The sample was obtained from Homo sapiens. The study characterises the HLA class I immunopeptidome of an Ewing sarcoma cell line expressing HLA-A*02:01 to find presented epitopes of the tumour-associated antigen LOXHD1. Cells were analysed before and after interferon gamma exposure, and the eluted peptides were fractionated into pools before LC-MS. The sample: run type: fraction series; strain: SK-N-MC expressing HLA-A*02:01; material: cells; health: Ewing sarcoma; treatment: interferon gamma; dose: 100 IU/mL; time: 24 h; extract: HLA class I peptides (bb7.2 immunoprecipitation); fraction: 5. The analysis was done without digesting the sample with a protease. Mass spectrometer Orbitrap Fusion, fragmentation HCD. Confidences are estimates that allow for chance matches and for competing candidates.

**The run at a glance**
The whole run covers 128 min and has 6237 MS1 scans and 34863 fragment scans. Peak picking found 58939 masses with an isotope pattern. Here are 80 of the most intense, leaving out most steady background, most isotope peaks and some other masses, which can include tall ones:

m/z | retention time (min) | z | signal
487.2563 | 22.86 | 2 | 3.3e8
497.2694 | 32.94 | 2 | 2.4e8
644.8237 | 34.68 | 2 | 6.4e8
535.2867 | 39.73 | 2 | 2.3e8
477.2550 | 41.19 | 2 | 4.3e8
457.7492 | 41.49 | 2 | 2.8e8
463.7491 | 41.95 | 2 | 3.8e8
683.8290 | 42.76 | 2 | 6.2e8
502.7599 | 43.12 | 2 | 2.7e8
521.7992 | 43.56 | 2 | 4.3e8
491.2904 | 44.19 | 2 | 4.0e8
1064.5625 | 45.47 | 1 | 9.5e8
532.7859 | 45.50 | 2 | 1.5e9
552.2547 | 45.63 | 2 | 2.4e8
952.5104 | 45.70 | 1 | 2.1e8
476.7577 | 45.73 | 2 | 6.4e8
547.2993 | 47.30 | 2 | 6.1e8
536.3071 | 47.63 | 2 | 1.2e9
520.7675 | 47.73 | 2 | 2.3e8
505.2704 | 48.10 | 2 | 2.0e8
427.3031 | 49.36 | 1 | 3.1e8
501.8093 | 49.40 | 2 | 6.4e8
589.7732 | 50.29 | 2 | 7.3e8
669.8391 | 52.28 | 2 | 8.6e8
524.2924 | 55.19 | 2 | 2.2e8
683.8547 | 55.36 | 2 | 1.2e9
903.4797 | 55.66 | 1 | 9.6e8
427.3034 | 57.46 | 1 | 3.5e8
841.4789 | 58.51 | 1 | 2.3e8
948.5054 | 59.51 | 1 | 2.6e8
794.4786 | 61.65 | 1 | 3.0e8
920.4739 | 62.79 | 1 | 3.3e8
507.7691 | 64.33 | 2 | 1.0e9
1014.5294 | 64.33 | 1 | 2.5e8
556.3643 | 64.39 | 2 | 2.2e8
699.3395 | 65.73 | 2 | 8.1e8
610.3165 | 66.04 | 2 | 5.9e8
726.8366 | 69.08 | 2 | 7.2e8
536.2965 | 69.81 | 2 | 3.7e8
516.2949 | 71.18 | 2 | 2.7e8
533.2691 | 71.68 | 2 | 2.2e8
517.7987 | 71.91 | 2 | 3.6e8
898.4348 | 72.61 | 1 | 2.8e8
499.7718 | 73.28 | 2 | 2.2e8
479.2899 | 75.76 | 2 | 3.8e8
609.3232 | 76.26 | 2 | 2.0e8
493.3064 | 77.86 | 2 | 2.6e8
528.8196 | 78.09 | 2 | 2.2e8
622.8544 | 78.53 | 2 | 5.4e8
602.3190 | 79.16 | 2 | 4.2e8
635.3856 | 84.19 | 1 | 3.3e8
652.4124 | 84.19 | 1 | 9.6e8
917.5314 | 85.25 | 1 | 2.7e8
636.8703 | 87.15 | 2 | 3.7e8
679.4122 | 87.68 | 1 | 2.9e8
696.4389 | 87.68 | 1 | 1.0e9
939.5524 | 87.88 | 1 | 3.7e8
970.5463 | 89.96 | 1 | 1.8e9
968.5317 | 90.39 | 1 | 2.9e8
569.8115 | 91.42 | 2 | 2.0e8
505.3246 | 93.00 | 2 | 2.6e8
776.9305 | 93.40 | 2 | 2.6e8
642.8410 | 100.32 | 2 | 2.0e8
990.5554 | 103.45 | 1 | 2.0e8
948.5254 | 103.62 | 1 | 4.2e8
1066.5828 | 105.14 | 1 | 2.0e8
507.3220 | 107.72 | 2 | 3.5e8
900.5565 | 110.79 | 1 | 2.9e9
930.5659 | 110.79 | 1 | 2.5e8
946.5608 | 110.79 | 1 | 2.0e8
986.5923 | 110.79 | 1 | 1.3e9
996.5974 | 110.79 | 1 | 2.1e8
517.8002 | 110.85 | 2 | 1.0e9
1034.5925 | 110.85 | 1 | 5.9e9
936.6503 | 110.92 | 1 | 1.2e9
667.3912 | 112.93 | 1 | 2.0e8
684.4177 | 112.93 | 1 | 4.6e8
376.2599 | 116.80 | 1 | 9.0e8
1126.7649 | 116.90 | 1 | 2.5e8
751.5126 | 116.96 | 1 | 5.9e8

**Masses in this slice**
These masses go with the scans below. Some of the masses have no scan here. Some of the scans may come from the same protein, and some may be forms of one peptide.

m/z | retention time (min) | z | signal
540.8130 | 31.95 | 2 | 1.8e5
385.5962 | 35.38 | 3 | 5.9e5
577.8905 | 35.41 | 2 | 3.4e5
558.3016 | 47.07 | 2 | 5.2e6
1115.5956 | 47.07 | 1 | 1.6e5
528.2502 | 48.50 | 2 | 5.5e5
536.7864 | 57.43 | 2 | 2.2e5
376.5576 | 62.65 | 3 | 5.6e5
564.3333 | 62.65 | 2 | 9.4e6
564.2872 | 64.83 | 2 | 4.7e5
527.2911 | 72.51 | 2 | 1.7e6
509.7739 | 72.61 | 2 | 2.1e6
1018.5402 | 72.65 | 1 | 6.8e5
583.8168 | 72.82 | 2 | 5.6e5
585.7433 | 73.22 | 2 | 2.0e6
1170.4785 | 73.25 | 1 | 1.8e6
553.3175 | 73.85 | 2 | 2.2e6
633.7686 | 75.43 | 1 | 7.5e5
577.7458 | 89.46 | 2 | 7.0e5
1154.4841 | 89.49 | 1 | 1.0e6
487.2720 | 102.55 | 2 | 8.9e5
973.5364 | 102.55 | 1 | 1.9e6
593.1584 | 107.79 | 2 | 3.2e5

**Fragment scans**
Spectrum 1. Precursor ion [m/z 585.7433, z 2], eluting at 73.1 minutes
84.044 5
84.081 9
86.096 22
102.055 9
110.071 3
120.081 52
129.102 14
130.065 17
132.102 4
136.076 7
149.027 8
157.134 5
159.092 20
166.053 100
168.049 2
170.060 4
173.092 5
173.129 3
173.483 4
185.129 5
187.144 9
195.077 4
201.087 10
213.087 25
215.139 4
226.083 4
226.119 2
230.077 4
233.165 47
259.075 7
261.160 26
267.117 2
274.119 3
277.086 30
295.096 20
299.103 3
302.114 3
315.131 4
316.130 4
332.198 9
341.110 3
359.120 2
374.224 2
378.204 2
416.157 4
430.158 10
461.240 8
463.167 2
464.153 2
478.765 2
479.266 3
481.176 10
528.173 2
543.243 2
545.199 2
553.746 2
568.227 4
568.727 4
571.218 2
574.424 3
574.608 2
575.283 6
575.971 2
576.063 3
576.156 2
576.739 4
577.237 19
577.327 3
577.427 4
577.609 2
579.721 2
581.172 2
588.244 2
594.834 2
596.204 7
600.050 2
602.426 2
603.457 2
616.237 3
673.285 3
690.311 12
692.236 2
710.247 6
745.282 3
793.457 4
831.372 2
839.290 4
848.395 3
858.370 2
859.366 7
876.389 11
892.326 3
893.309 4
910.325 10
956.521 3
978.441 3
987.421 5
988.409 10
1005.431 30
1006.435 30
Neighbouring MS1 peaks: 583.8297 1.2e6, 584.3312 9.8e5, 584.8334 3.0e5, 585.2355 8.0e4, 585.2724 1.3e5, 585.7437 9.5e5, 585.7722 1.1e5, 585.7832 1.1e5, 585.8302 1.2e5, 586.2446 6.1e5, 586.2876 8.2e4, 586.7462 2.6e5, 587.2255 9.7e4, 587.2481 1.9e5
Fragment annotation:
Imm-E-H2O	84.044
Imm-L/I	86.096
Imm-E	102.055
Imm-F	120.081
int(LA-CO)	157.134
Imm-W	159.092
y1	166.053
int(AE-CO)	173.092
int(LA)	185.129
int(AE)	201.087
int(ND)	230.077
a2	233.165
b2	261.160
int(DW-CO)	274.119
y2-H2O	277.086
y2	295.096
int(DW)	302.114
int(AEN)	315.131
int(WE)	316.130
b3	332.198
int(END-H2O)	341.110
int(END)	359.120
int(NDW)	416.157
int(AEND)	430.158
b4	461.240
y3-H2O	463.167
y3	481.176
int(ENDW)	545.199
prec-CH4SO^2	553.746
b5	575.283
prec-H2O^2	576.739
y4	596.204
b6-NH3	673.285
b6	690.311
y5-H2O	692.236
y5	710.247
y6	839.290
a7	848.395
b7-NH3	859.366
b7	876.389
y7	910.325
b8-H2O	987.421
b8-NH3	988.409
b8	1005.431
b8 M+1	1006.435
Suggested sequence: FLAENDWEM[+15.9949] (confidence 99%)
Source protein: Tyrosyl-DNA phosphodiesterase 2 (TDP2, O95551)

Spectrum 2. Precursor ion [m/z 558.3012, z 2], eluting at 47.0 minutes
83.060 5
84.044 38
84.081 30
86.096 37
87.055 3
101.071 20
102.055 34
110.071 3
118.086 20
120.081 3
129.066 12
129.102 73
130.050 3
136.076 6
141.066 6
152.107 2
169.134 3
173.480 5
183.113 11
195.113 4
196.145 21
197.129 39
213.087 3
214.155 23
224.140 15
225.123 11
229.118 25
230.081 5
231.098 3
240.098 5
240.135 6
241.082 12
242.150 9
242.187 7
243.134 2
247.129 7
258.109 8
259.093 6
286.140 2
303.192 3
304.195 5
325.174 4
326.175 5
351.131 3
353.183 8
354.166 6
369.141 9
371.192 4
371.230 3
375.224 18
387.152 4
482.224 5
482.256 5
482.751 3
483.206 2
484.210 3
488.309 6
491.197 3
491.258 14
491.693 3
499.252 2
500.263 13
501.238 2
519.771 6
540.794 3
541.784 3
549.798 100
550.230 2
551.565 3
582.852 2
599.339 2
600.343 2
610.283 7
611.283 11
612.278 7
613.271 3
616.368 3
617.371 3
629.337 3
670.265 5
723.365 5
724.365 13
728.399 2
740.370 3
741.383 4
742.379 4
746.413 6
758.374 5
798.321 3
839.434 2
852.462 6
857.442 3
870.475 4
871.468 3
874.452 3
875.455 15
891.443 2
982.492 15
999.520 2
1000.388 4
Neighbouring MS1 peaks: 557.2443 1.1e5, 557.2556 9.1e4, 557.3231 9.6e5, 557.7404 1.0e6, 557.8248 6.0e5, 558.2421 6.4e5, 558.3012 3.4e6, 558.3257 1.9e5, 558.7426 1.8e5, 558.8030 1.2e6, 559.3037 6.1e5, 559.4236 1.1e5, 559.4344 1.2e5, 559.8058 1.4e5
Fragment annotation:
Imm-E-H2O	84.044
Imm-K-NH3	84.081
Imm-L/I	86.096
a1	101.071
Imm-E	102.055
y1	118.086
a2	214.155
b2-H2O	224.140
b2-NH3	225.123
y2-H2O	229.118
b2	242.150
y2	247.129
b3-H2O	353.183
b3-NH3	354.166
int(EEQ-H2O)	369.141
b3	371.192
int(LKE)	371.230
y3	375.224
int(EEQ)	387.152
b4-H2O	482.224
b4-NH3	483.206
y4	488.309
y5-NH3	599.339
b5-H2O	610.283
y5	616.368
b6-H2O	723.365
b6	741.383
y7	874.452
Suggested sequence: QLEEQLKEV (confidence 99%)
Source protein: Epidermal growth factor receptor substrate 15 (EPS15, P42566)

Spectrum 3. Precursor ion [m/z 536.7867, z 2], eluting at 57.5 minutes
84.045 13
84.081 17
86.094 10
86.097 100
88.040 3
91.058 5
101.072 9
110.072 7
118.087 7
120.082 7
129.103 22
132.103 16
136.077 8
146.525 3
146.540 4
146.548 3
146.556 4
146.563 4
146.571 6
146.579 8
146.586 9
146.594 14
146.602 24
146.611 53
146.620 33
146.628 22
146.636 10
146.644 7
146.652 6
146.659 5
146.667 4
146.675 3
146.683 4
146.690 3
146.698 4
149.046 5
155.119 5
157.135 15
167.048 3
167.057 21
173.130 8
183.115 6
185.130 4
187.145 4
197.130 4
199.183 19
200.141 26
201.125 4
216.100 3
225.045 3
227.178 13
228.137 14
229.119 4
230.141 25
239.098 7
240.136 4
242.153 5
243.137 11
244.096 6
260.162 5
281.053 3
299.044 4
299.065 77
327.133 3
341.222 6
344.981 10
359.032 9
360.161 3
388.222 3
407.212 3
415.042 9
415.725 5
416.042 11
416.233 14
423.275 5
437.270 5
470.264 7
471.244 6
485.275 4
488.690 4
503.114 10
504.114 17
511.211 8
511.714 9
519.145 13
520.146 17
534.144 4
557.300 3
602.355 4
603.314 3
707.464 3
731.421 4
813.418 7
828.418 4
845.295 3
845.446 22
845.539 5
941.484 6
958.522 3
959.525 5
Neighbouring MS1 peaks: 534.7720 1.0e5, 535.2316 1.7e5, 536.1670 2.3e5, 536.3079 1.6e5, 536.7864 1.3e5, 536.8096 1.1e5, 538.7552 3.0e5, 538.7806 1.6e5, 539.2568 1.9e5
Fragment annotation:
Imm-E-H2O	84.045
Imm-L/I	86.097
Imm-Q	101.072
y1	132.103
a2	200.141
b2	228.137
y2-H2O	242.153
y2-NH3	243.137
y2	260.162
b3	341.222
y3	388.222
b4	470.264
b5	557.300
y5	603.314
b7	813.418
y7-NH3	828.418
y7	845.446
b8	941.484
y8	958.522
Suggested sequence: NIIESQQQL (confidence 99%)
Source protein: IQ motif and SEC7 domain-containing protein 2 (IQSEC2, Q5JU85)

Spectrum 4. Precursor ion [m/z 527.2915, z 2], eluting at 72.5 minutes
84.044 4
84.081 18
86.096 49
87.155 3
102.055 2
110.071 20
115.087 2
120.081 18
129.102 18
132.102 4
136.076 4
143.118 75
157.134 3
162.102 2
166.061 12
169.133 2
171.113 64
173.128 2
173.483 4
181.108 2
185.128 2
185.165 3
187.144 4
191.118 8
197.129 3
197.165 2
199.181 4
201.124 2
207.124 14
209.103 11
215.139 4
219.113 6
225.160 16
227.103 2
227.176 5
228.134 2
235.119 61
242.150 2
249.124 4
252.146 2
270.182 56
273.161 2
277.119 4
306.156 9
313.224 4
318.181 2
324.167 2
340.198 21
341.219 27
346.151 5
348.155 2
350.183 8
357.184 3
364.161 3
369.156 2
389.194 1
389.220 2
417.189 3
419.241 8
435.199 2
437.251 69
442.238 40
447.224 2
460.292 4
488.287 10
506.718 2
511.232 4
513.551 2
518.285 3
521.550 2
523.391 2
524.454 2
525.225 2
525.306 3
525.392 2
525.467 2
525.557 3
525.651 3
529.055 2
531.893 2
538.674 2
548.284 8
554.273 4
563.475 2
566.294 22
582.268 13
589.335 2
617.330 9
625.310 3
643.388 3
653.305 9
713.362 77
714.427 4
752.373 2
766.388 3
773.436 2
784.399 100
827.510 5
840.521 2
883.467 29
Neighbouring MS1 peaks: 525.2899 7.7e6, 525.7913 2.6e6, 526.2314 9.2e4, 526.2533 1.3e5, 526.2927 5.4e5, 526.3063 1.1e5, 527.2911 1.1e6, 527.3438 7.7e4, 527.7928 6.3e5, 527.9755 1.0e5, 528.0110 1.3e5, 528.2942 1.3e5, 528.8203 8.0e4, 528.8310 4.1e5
Fragment annotation:
Imm-E-H2O	84.044
Imm-L/I	86.096
Imm-E	102.055
Imm-H	110.071
Imm-F	120.081
y1	132.102
a2	143.118
b2	171.113
int(HA-CO)	181.108
y2-H2O	185.128
int(AF-CO)	191.118
int(PH-CO)	207.124
int(HA)	209.103
int(AF)	219.113
int(EP)	227.103
int(PH)	235.119
int(FE-CO)	249.124
b3	270.182
int(FE)	277.119
int(PHA)	306.156
a4	313.224
int(VAF)	318.181
y3	340.198
b4	341.219
int(EPH-H2O)	346.151
int(AFE)	348.155
y6^2	357.184
int(EPH)	364.161
y4-H2O	419.241
int(EPHA)	435.199
y4	437.251
y8^2	442.238
int(VAFE)	447.224
a5	460.292
b5	488.287
int(FEPH)	511.232
prec-H2O^2	518.285
y5-H2O	548.284
y5	566.294
a6	589.335
b6	617.330
y6	713.362
y7-H2O	766.388
y7	784.399
y8	883.467
Suggested sequence: GLVAFEPHAL (confidence 99%)
Source protein: Claspin (CLSPN, Q9HAW4)

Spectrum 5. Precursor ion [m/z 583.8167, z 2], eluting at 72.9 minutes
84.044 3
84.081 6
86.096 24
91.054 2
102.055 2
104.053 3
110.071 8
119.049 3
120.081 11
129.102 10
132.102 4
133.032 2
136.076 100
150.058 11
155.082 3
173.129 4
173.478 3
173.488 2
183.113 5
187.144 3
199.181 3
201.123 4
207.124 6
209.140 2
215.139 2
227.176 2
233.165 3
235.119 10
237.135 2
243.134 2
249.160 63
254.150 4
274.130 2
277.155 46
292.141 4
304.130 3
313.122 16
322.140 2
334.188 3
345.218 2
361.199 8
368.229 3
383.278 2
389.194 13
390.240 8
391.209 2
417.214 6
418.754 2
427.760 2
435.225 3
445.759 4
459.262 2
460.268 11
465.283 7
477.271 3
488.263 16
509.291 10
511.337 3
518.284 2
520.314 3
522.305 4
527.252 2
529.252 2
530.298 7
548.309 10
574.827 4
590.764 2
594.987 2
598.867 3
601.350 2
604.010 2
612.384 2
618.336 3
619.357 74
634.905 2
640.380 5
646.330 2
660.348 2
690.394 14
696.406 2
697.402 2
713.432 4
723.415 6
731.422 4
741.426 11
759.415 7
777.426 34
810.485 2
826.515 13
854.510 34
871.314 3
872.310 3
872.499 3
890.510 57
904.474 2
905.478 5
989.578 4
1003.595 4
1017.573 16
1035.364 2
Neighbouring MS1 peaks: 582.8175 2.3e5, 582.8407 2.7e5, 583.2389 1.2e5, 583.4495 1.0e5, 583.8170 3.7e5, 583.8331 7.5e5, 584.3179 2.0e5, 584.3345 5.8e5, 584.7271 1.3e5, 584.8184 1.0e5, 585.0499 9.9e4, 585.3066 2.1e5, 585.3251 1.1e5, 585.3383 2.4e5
Fragment annotation:
Imm-E-H2O	84.044
Imm-L/I	86.096
Imm-E	102.055
Imm-M	104.053
Imm-Y	136.076
y1	150.058
y2	313.122
b3	383.278
b7-H2O^2	418.754
b7^2	427.760
b8^2	509.291
b4	511.337
y4	527.252
a5	612.384
b5	640.380
a6	713.432
b6-H2O	723.415
b6	741.426
a7	826.515
b7	854.510
a8	989.578
b8	1017.573
Suggested sequence: RLLQETLYM (confidence 99%)
Source protein: G2/mitotic-specific cyclin-B2 (CCNB2, O95067)
Likely also present: YLLSAPGPHVL [z=2] - y1 132.102, b2 277.155, y3 368.229, b3 390.240, y4 465.283, b4 477.271, y5 522.305, b5 548.309, y6 619.357, y7 690.394, y8 777.426, y9 890.510, y10 1003.595

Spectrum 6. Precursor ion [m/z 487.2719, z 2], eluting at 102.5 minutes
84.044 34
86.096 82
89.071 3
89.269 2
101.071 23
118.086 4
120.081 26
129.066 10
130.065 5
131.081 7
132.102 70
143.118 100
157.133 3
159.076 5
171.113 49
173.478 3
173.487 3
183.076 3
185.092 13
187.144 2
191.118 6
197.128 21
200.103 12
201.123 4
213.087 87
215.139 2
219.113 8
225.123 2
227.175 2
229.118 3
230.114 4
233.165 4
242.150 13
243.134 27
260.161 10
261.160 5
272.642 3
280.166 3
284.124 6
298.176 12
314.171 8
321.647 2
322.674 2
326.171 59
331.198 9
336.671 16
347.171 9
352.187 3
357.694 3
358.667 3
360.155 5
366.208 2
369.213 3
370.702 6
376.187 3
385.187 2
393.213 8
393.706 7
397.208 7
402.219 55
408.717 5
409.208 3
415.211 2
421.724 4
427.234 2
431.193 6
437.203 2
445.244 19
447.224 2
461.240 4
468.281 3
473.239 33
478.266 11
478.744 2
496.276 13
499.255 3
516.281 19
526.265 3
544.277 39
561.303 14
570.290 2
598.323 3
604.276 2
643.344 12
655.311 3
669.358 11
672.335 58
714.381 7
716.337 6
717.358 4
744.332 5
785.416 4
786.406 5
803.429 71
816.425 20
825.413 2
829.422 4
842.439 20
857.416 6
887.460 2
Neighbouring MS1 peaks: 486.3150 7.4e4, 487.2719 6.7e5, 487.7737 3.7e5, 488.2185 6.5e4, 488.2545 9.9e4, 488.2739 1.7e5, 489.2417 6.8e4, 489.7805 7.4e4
Fragment annotation:
Imm-Q-NH3	84.044
Imm-L/I	86.096
Imm-Q	101.071
Imm-F	120.081
y1	132.102
a2	143.118
b2	171.113
y2-H2O	242.150
y2-NH3	243.134
y2	260.161
y3-NH3	314.171
int(PDI)	326.171
y3	331.198
int(FAQ)	347.171
int(DIF)	376.187
int(DIFA)	447.224
y4-NH3	461.240
a5	468.281
int(PDIF)	473.239
y4	478.266
b5	496.276
int(PDIFA)	544.277
b6	643.344
int(PDIFAQ)	672.335
b7	714.381
y7-H2O	785.416
y7-NH3	786.406
y7	803.429
b8-NH3	825.413
b8	842.439
Suggested sequence: AVPDIFAQI (confidence 99%)
Source protein: Dermatan-sulfate epimerase (DSE, Q9UL01)

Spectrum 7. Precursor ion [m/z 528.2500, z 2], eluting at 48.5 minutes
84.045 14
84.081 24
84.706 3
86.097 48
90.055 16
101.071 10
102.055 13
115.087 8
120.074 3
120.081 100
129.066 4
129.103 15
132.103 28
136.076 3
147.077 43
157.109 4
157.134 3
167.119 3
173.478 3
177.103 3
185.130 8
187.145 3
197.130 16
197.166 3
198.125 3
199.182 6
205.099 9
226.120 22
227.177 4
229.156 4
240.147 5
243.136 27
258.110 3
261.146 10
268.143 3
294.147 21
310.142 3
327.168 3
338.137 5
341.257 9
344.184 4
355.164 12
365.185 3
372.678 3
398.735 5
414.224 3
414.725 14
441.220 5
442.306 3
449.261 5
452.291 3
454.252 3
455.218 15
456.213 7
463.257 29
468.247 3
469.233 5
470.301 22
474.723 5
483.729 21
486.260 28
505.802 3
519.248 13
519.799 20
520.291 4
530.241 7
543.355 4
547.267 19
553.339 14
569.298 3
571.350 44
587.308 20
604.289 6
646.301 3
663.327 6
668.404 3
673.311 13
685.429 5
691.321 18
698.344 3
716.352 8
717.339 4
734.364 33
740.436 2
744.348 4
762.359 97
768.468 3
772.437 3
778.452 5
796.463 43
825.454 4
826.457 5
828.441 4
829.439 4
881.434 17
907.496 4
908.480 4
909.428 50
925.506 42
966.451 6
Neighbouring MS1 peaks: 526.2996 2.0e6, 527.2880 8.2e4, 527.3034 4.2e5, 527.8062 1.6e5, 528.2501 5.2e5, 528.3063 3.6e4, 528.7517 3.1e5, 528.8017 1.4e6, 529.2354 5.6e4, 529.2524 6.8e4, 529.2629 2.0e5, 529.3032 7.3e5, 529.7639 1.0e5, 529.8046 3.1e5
Fragment annotation:
Imm-Q-NH3	84.045
y1	90.055
Imm-Q	101.071
Imm-F	120.081
y2-H2O	129.066
y2	147.077
b2-NH3	268.143
y3	294.147
y4	365.185
b7-H2O^2	372.678
b3-H2O	414.224
b8^2	455.218
b9-H2O^2	474.723
b9^2	483.729
prec-H2O^2	519.248
b4-NH3	530.241
b4	547.267
b5	604.289
a6	663.327
b6-H2O	673.311
b6	691.321
a7	734.364
b7-H2O	744.348
b7	762.359
a8	881.434
b8	909.428
b9	966.451
Suggested sequence: RQFDGSAFGA (confidence 99%)
Source protein: CREB-regulated transcription coactivator 3 (CRTC3, Q6UUV7)
Likely also present: KVLETPQEI [z=2] - y1 132.103, y2 261.146, b3 341.257, b4 470.301, y4 486.260, b5 571.350, y5 587.308, b6 668.404, y6 716.352, b7 796.463, y7 829.439, b8 925.506

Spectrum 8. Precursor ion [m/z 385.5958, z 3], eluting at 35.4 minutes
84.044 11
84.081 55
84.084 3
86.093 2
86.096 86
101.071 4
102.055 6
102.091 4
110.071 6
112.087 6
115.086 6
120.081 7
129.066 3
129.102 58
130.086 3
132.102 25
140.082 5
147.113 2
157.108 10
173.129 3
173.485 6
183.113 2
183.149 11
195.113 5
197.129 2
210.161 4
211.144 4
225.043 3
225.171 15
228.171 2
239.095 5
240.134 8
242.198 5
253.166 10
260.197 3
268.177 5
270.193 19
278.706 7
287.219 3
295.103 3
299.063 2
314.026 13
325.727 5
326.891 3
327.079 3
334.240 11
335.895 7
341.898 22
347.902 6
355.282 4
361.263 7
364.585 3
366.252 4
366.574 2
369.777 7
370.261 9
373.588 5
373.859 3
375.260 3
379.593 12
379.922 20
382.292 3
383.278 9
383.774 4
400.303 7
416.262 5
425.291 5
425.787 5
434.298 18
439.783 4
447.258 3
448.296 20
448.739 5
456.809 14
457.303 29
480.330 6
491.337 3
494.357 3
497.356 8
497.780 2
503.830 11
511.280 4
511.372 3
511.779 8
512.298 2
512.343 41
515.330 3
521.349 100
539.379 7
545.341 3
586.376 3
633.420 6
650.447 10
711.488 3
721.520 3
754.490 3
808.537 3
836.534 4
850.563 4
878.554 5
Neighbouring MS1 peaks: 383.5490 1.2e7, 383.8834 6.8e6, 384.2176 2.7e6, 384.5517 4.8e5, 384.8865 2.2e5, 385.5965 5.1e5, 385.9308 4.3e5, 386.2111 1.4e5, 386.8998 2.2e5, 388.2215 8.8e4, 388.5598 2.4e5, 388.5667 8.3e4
Fragment annotation:
Imm-E-H2O	84.044
Imm-K-NH3	84.081
Imm-L/I	86.096
Imm-E	102.055
Imm-R-NH3	112.087
y1	132.102
a2	242.198
b2-NH3	253.166
y2	260.197
b2	270.193
b5-NH3^2	325.727
b5^2	334.240
a3	355.282
b3-NH3	366.252
b6-NH3^2	375.260
prec-H2O^3	379.593
prec-NH3^3	379.922
b3	383.278
b6^2	383.774
b7-NH3^2	439.783
b7^2	448.296
int(LRKV)	497.356
b8-NH3^2	503.830
int(ILRK)	511.372
b8^2	512.343
b4	539.379
b5-NH3	650.447
y6-H2O	754.490
b7-NH3	878.554
Suggested sequence: RILRKVEKI (confidence 98%)
Source protein: Thymidylate synthase (TYMS, P04818)

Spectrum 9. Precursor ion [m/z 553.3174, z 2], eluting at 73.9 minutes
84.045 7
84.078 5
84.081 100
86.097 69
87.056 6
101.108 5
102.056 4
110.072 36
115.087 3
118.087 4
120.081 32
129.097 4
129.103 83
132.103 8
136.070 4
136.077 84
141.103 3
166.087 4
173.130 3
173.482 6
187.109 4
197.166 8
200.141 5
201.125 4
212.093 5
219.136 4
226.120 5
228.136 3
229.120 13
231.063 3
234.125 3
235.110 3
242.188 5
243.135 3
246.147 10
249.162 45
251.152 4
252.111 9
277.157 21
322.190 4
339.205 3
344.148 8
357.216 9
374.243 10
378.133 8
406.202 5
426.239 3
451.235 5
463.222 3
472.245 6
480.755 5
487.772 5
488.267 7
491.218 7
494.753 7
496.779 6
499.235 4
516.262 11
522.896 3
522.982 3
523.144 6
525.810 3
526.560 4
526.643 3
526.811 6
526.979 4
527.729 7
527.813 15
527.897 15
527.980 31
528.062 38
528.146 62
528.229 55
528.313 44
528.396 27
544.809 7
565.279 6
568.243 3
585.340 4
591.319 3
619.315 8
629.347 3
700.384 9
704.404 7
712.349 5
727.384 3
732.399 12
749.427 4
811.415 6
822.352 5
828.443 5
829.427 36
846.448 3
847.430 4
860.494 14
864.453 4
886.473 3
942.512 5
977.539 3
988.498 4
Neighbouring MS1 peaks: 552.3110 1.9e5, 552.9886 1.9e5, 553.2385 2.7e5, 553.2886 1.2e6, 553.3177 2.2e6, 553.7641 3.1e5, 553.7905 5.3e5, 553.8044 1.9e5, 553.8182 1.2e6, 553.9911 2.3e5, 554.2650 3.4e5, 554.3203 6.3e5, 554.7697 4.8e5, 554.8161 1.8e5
Fragment annotation:
Imm-K-NH3	84.081
Imm-L/I	86.097
Imm-N	87.056
a1	101.108
Imm-F	120.081
y1	132.103
y2-H2O	228.136
y2-NH3	229.120
b2	242.188
y2	246.147
b3-H2O	339.205
b3	357.216
y3	374.243
b4	472.245
y8-NH3^2	480.755
b8^2	487.772
prec-NH3^2	544.809
a5	591.319
b5	619.315
a6	704.404
b6	732.399
y6	749.427
y7-H2O	846.448
y7-NH3	847.430
b7	860.494
y7	864.453
y8	977.539
Suggested sequence: KLDDFIKNL (confidence 99%)
Source protein: IQ motif and SEC7 domain-containing protein 2 (IQSEC2, Q5JU85)
Likely also present: YLEAIHNFV [z=2] - y1 118.087, b2 277.157, b3 406.202, y4 516.262, y5 629.347, y6 700.384, b6 727.384, y7 829.427, y8 942.512, b8 988.498

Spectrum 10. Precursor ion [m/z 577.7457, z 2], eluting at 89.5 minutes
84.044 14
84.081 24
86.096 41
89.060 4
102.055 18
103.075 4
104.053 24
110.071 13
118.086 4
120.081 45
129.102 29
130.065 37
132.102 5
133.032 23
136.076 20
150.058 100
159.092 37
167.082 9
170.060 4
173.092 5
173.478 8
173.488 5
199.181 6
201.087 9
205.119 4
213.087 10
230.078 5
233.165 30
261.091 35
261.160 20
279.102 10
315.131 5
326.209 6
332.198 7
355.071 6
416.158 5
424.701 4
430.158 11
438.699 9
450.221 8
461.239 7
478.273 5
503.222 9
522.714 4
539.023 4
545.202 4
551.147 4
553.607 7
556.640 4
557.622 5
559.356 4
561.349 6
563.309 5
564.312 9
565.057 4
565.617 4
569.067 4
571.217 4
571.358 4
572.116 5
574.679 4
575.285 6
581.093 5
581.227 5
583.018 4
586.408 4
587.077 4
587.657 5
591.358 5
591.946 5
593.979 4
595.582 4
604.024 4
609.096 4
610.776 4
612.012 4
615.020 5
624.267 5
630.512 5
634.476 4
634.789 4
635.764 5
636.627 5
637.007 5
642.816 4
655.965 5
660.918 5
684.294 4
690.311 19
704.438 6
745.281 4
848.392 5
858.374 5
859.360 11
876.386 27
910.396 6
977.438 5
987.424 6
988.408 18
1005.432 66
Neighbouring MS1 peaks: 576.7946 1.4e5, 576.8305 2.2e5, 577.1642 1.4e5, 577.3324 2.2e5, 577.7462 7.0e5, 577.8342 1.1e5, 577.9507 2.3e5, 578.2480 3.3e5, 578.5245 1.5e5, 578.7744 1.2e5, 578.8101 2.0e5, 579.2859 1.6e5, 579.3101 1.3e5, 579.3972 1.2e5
Against scan 1, this peptide measures about 16.00 Da lighter. The peaks in common include scan 1's b2, b3, b4, b5, b6, b7 and b8. Shifted by that mass: that scan's y1 to 150.058, y2 to 279.102.
Fragment annotation:
Imm-E-H2O	84.044
Imm-L/I	86.096
Imm-E	102.055
Imm-M	104.053
Imm-F	120.081
y1	150.058
Imm-W	159.092
int(AE-CO)	173.092
int(AE)	201.087
int(ND)	230.078
a2	233.165
y2-H2O	261.091
b2	261.160
y2	279.102
int(AEN)	315.131
b3	332.198
int(NDW)	416.158
int(AEND)	430.158
b4	461.239
int(ENDW)	545.202
b5	575.285
b6	690.311
a7	848.392
b7-H2O	858.374
b7-NH3	859.360
b7	876.386
a8	977.438
b8-H2O	987.424
b8-NH3	988.408
b8	1005.432
Suggested sequence: FLAENDWEM (confidence 99%)
Source protein: Tyrosyl-DNA phosphodiesterase 2 (TDP2, O95551)

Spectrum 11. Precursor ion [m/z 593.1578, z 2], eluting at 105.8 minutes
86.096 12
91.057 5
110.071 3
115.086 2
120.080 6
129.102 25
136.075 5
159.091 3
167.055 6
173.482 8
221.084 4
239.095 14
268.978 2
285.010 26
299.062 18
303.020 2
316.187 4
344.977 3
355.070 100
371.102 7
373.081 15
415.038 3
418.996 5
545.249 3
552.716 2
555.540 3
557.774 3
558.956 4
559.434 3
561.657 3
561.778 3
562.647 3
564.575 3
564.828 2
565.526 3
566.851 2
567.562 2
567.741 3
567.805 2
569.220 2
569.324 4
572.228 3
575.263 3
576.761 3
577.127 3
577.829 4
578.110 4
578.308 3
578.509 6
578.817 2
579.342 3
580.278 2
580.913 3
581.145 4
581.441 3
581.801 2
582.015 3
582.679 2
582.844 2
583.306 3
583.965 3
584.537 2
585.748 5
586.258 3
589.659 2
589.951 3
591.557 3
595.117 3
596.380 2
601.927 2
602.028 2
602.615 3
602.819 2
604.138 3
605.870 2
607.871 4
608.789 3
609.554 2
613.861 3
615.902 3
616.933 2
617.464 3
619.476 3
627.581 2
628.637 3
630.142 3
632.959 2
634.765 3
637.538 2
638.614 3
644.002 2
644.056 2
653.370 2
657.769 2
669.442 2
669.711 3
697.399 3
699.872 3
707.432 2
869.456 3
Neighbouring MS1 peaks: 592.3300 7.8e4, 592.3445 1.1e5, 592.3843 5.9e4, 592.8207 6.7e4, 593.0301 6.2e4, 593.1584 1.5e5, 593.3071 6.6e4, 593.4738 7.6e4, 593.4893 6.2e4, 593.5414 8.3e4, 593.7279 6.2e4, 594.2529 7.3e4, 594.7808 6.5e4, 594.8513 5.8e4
Fragment annotation: no ion series assigned
Suggested sequence: unassigned

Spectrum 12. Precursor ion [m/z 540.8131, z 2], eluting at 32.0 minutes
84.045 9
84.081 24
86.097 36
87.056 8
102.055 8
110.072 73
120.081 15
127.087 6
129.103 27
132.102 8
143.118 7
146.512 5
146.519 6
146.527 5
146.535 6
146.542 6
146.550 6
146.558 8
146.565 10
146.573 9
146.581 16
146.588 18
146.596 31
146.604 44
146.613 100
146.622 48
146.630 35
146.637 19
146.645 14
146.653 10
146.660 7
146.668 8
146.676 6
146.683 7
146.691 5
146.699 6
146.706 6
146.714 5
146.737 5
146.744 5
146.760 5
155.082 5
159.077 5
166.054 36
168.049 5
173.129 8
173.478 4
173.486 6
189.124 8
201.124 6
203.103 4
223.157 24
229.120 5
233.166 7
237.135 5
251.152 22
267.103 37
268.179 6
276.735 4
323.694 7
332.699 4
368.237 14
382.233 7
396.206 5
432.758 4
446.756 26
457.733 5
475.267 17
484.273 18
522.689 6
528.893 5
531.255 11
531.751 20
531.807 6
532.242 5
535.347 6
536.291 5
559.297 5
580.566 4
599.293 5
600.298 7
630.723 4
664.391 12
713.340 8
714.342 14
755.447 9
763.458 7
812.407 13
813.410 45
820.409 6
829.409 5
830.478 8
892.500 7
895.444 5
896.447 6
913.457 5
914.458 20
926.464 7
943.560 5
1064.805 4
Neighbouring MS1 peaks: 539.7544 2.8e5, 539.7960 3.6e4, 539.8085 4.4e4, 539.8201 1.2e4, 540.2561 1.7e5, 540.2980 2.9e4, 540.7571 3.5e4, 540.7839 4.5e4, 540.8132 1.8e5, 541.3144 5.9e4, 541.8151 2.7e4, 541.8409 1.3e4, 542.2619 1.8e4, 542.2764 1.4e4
Fragment annotation:
Imm-E-H2O	84.045
Imm-K-NH3	84.081
Imm-L/I	86.097
Imm-E	102.055
Imm-H	110.072
y1	132.102
y2	189.124
a2	223.157
b2	251.152
b4^2	268.179
b5-H2O^2	323.694
b5^2	332.699
b6^2	382.233
b7^2	446.756
b8^2	475.267
prec-H2O^2	531.807
b4	535.347
b5	664.391
b6	763.458
y7	830.478
b7	892.500
y8	943.560
Suggested sequence: HLRKEVEGL (confidence 99%)
Source protein: RILP-like protein 2 (RILPL2, Q969X0)

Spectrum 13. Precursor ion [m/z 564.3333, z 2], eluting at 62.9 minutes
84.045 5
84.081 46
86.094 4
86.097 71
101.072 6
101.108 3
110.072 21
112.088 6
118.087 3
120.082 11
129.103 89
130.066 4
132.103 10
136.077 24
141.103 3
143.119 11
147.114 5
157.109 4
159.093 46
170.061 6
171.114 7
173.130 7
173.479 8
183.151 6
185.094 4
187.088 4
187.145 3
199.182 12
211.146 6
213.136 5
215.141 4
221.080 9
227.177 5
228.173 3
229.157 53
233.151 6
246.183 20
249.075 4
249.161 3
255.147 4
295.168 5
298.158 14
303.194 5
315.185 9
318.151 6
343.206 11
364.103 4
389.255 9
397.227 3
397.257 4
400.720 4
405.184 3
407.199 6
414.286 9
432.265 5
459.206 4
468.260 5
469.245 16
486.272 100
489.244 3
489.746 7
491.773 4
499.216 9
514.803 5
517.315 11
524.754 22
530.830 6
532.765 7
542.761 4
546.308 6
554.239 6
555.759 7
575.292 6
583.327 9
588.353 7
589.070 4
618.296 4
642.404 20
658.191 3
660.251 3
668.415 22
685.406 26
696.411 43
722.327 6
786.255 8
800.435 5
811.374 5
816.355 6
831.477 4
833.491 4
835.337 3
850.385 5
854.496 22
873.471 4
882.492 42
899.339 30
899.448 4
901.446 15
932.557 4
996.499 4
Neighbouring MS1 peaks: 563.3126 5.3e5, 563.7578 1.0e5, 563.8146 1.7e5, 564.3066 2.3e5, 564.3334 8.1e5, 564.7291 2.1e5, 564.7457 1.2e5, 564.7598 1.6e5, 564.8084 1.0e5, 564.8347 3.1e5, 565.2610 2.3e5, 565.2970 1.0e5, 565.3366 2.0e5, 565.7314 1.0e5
Fragment annotation:
Imm-K-NH3	84.081
Imm-L/I	86.097
Imm-K	101.108
Imm-R-NH3	112.088
y1	118.087
Imm-W	159.093
y2-H2O	228.173
y2-NH3	229.157
y2	246.183
int(PLW)	397.227
y3	432.265
b4-H2O	468.260
b4-NH3	469.245
b4	486.272
b5	583.327
y5	642.404
a6	668.415
b6	696.411
a7	854.496
b7	882.492
Suggested sequence: RTLDPLWKV (confidence 99%)
Source protein: Serine/threonine-protein kinase MRCK beta (CDC42BPB, Q9Y5S2)

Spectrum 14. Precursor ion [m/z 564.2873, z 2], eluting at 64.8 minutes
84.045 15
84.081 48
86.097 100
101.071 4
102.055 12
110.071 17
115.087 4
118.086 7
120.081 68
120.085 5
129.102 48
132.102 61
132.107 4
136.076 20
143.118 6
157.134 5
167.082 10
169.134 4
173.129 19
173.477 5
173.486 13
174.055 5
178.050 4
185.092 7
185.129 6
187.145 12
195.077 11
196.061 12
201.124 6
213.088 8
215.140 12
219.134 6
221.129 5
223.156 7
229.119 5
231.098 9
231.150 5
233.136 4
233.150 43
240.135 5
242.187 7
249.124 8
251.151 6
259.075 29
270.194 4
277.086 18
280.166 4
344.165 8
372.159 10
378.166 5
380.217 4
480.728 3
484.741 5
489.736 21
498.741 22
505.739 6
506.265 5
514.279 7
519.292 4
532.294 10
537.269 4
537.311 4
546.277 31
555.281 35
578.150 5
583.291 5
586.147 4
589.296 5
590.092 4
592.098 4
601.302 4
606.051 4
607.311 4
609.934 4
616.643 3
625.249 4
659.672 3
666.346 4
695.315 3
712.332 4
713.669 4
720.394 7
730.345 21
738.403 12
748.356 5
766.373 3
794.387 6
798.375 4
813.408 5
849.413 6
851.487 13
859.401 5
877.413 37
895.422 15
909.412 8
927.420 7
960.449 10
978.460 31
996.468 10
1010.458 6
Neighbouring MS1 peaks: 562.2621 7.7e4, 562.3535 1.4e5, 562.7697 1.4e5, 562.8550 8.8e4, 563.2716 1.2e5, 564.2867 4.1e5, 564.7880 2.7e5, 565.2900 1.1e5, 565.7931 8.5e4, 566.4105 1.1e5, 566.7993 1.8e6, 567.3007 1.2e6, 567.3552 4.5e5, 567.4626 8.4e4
Fragment annotation:
Imm-E-H2O	84.045
Imm-K-NH3	84.081
Imm-L/I	86.097
a1	102.055
Imm-F	120.081
y1	132.102
b2-CH4SO	213.088
y2-H2O	215.140
int(FT-CO)	221.129
int(TE)	231.098
y2	233.150
int(IK)	242.187
int(FT)	249.124
b2-H2O	259.075
b2	277.086
b3-H2O	372.159
int(TEF)	378.166
y3	380.217
b8-H2O^2	489.736
b8^2	498.741
int(KTEF)	506.265
prec-H2O^2	555.281
b5-H2O	601.302
y6-H2O	720.394
b6-H2O	730.345
y6	738.403
b6	748.356
y7	851.487
b7-H2O	877.413
b7	895.422
b8-H2O	978.460
b8	996.468
Suggested sequence: EM[+15.9949]IKTEFTL (confidence 99%)
Source protein: Telomeric repeat-binding factor 2 (TERF2, Q15554)

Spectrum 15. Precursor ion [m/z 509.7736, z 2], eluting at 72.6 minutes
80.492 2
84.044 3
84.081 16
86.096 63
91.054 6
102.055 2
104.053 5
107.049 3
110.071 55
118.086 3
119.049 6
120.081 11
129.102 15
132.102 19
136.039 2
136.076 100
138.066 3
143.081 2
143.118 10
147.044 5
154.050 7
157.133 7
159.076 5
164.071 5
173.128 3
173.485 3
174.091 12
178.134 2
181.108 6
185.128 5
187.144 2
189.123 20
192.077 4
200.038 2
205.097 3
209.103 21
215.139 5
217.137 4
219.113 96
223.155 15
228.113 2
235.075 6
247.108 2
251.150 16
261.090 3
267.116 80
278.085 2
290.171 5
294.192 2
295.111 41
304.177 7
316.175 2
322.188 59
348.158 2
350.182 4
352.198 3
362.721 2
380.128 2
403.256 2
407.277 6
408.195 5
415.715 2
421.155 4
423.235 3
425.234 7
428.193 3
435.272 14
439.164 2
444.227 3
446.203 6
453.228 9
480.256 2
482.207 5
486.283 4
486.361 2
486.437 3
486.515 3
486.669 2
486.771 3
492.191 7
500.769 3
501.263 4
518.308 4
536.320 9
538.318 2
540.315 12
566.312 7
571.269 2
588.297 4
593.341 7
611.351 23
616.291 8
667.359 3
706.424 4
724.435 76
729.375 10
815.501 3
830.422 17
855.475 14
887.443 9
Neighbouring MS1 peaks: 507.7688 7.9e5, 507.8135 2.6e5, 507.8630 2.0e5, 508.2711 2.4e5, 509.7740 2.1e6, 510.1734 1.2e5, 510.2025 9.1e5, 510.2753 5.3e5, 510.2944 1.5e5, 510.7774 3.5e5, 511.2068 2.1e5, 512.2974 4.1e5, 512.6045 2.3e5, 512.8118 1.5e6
Fragment annotation:
Imm-L/I	86.096
Imm-M	104.053
Imm-H	110.071
y1	132.102
Imm-Y	136.076
int(IA-CO)	157.133
int(TG)	159.076
int(AH-CO)	181.108
int(IA)	185.128
int(IT-CO)	187.144
y2	189.123
int(AH)	209.103
int(IT)	215.139
int(HI-CO)	223.155
int(HI)	251.150
a2	267.116
y3	290.171
b2	295.111
int(IAH)	322.188
int(HIT)	352.198
y7^2	362.721
y4	403.256
b3	408.195
b7^2	415.715
int(AHIT)	423.235
int(IAHI)	435.272
b8^2	444.227
int(MIAH)	453.228
prec-H2O^2	500.769
prec-NH3^2	501.263
y5	540.315
a5	588.297
y6-H2O	593.341
y6	611.351
b5	616.291
y7-H2O	706.424
y7	724.435
b6	729.375
b7	830.422
y8	855.475
b8	887.443
Suggested sequence: YMIAHITGL (confidence 99%)
Source protein: Thymidylate synthase (TYMS, P04818)

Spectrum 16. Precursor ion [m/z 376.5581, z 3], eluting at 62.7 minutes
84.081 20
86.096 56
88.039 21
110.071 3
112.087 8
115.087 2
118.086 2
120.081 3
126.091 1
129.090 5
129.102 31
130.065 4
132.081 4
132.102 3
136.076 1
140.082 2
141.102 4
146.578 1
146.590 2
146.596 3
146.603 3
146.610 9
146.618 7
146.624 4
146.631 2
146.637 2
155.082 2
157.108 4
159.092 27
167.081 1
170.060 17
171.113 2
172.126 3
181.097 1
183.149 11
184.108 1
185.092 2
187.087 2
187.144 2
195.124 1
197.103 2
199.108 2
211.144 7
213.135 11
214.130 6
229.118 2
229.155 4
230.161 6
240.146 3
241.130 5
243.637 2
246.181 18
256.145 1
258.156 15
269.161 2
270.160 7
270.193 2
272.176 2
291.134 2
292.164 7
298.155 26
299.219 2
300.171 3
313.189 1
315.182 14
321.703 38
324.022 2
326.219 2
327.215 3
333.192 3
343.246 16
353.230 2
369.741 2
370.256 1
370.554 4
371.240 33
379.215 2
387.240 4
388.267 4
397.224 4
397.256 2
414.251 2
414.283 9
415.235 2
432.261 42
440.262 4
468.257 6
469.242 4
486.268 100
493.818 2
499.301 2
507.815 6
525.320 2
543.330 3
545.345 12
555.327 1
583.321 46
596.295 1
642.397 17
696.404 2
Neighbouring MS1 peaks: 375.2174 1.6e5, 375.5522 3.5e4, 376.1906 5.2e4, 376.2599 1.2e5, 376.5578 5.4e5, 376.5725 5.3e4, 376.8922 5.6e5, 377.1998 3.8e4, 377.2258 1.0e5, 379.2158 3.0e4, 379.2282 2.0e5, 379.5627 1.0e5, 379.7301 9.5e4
The same neutral mass as scan 13, in a different charge state and at about the same time. Shared peaks include scan 13's b4, b5, b6, y1, y2, y3 and y5.
Fragment annotation:
Imm-K-NH3	84.081
Imm-L/I	86.096
Imm-D	88.039
Imm-R-NH3	112.087
y1	118.086
Imm-W	159.092
int(PL-CO)	183.149
int(PL)	211.144
int(LD)	229.118
y2-NH3	229.155
a2	230.161
b2-H2O	240.146
b2-NH3	241.130
b4^2	243.637
y2	246.181
b2	258.156
int(LW-CO)	272.176
b5^2	292.164
int(LW)	300.171
y5-NH3^2	313.189
int(WK)	315.182
y5^2	321.703
a3	343.246
b3-H2O	353.230
prec-H2O^3	370.554
b3	371.240
y6^2	379.215
int(PLW)	397.224
y3-H2O	414.251
y3-NH3	415.235
y3	432.261
b4-H2O	468.257
b4-NH3	469.242
b4	486.268
int(PLWK)	525.320
y4	545.345
a5	555.327
b5	583.321
y5	642.397
b6	696.404
Suggested sequence: RTLDPLWKV (confidence 99%)
Source protein: Serine/threonine-protein kinase MRCK beta (CDC42BPB, Q9Y5S2)

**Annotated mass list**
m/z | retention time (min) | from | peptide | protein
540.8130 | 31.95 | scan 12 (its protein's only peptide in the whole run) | HLRKEVEGL | RILPL2 (rests on one peptide)
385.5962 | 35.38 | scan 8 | RILRKVEKI | TYMS
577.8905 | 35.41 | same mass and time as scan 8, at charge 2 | RILRKVEKI | TYMS
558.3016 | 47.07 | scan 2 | QLEEQLKEV | EPS15
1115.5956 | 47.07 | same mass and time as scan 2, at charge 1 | QLEEQLKEV | EPS15
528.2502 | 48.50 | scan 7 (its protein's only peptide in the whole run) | RQFDGSAFGA | CRTC3 (rests on one peptide)
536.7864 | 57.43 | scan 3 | NIIESQQQL | IQSEC2
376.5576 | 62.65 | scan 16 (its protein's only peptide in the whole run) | RTLDPLWKV | CDC42BPB (rests on one peptide)
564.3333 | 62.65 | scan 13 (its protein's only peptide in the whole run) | RTLDPLWKV | CDC42BPB (rests on one peptide)
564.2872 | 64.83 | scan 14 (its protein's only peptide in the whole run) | EM[+15.9949]IKTEFTL | TERF2 (rests on one peptide)
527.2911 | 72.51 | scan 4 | GLVAFEPHAL | CLSPN
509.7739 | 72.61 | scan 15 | YMIAHITGL | TYMS
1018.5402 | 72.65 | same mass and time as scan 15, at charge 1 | YMIAHITGL | TYMS
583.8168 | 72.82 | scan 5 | RLLQETLYM | CCNB2
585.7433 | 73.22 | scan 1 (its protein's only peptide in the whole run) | FLAENDWEM[+15.9949] | TDP2 (rests on one peptide)
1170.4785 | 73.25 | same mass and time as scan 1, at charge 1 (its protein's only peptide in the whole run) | FLAENDWEM[+15.9949] | TDP2 (rests on one peptide)
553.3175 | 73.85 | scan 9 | KLDDFIKNL | IQSEC2
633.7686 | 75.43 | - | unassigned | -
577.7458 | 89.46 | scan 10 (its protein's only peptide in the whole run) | FLAENDWEM | TDP2 (rests on one peptide)
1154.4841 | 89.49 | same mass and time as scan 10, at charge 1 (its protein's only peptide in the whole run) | FLAENDWEM | TDP2 (rests on one peptide)
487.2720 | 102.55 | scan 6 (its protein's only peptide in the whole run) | AVPDIFAQI | DSE (rests on one peptide)
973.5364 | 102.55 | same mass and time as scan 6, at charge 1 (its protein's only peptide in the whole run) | AVPDIFAQI | DSE (rests on one peptide)
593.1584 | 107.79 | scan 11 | unassigned | -

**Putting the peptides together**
- Scans 3 and 9: 2 peptides of IQ motif and SEC7 domain-containing protein 2 (IQSEC2, Q5JU85). These scans cover residues 28-36 and 907-915 of its 1488 residues.
- Scans 8 and 15: 2 peptides of Thymidylate synthase (TYMS, P04818). These scans cover residues 235-243 and 280-288 of its 313 residues.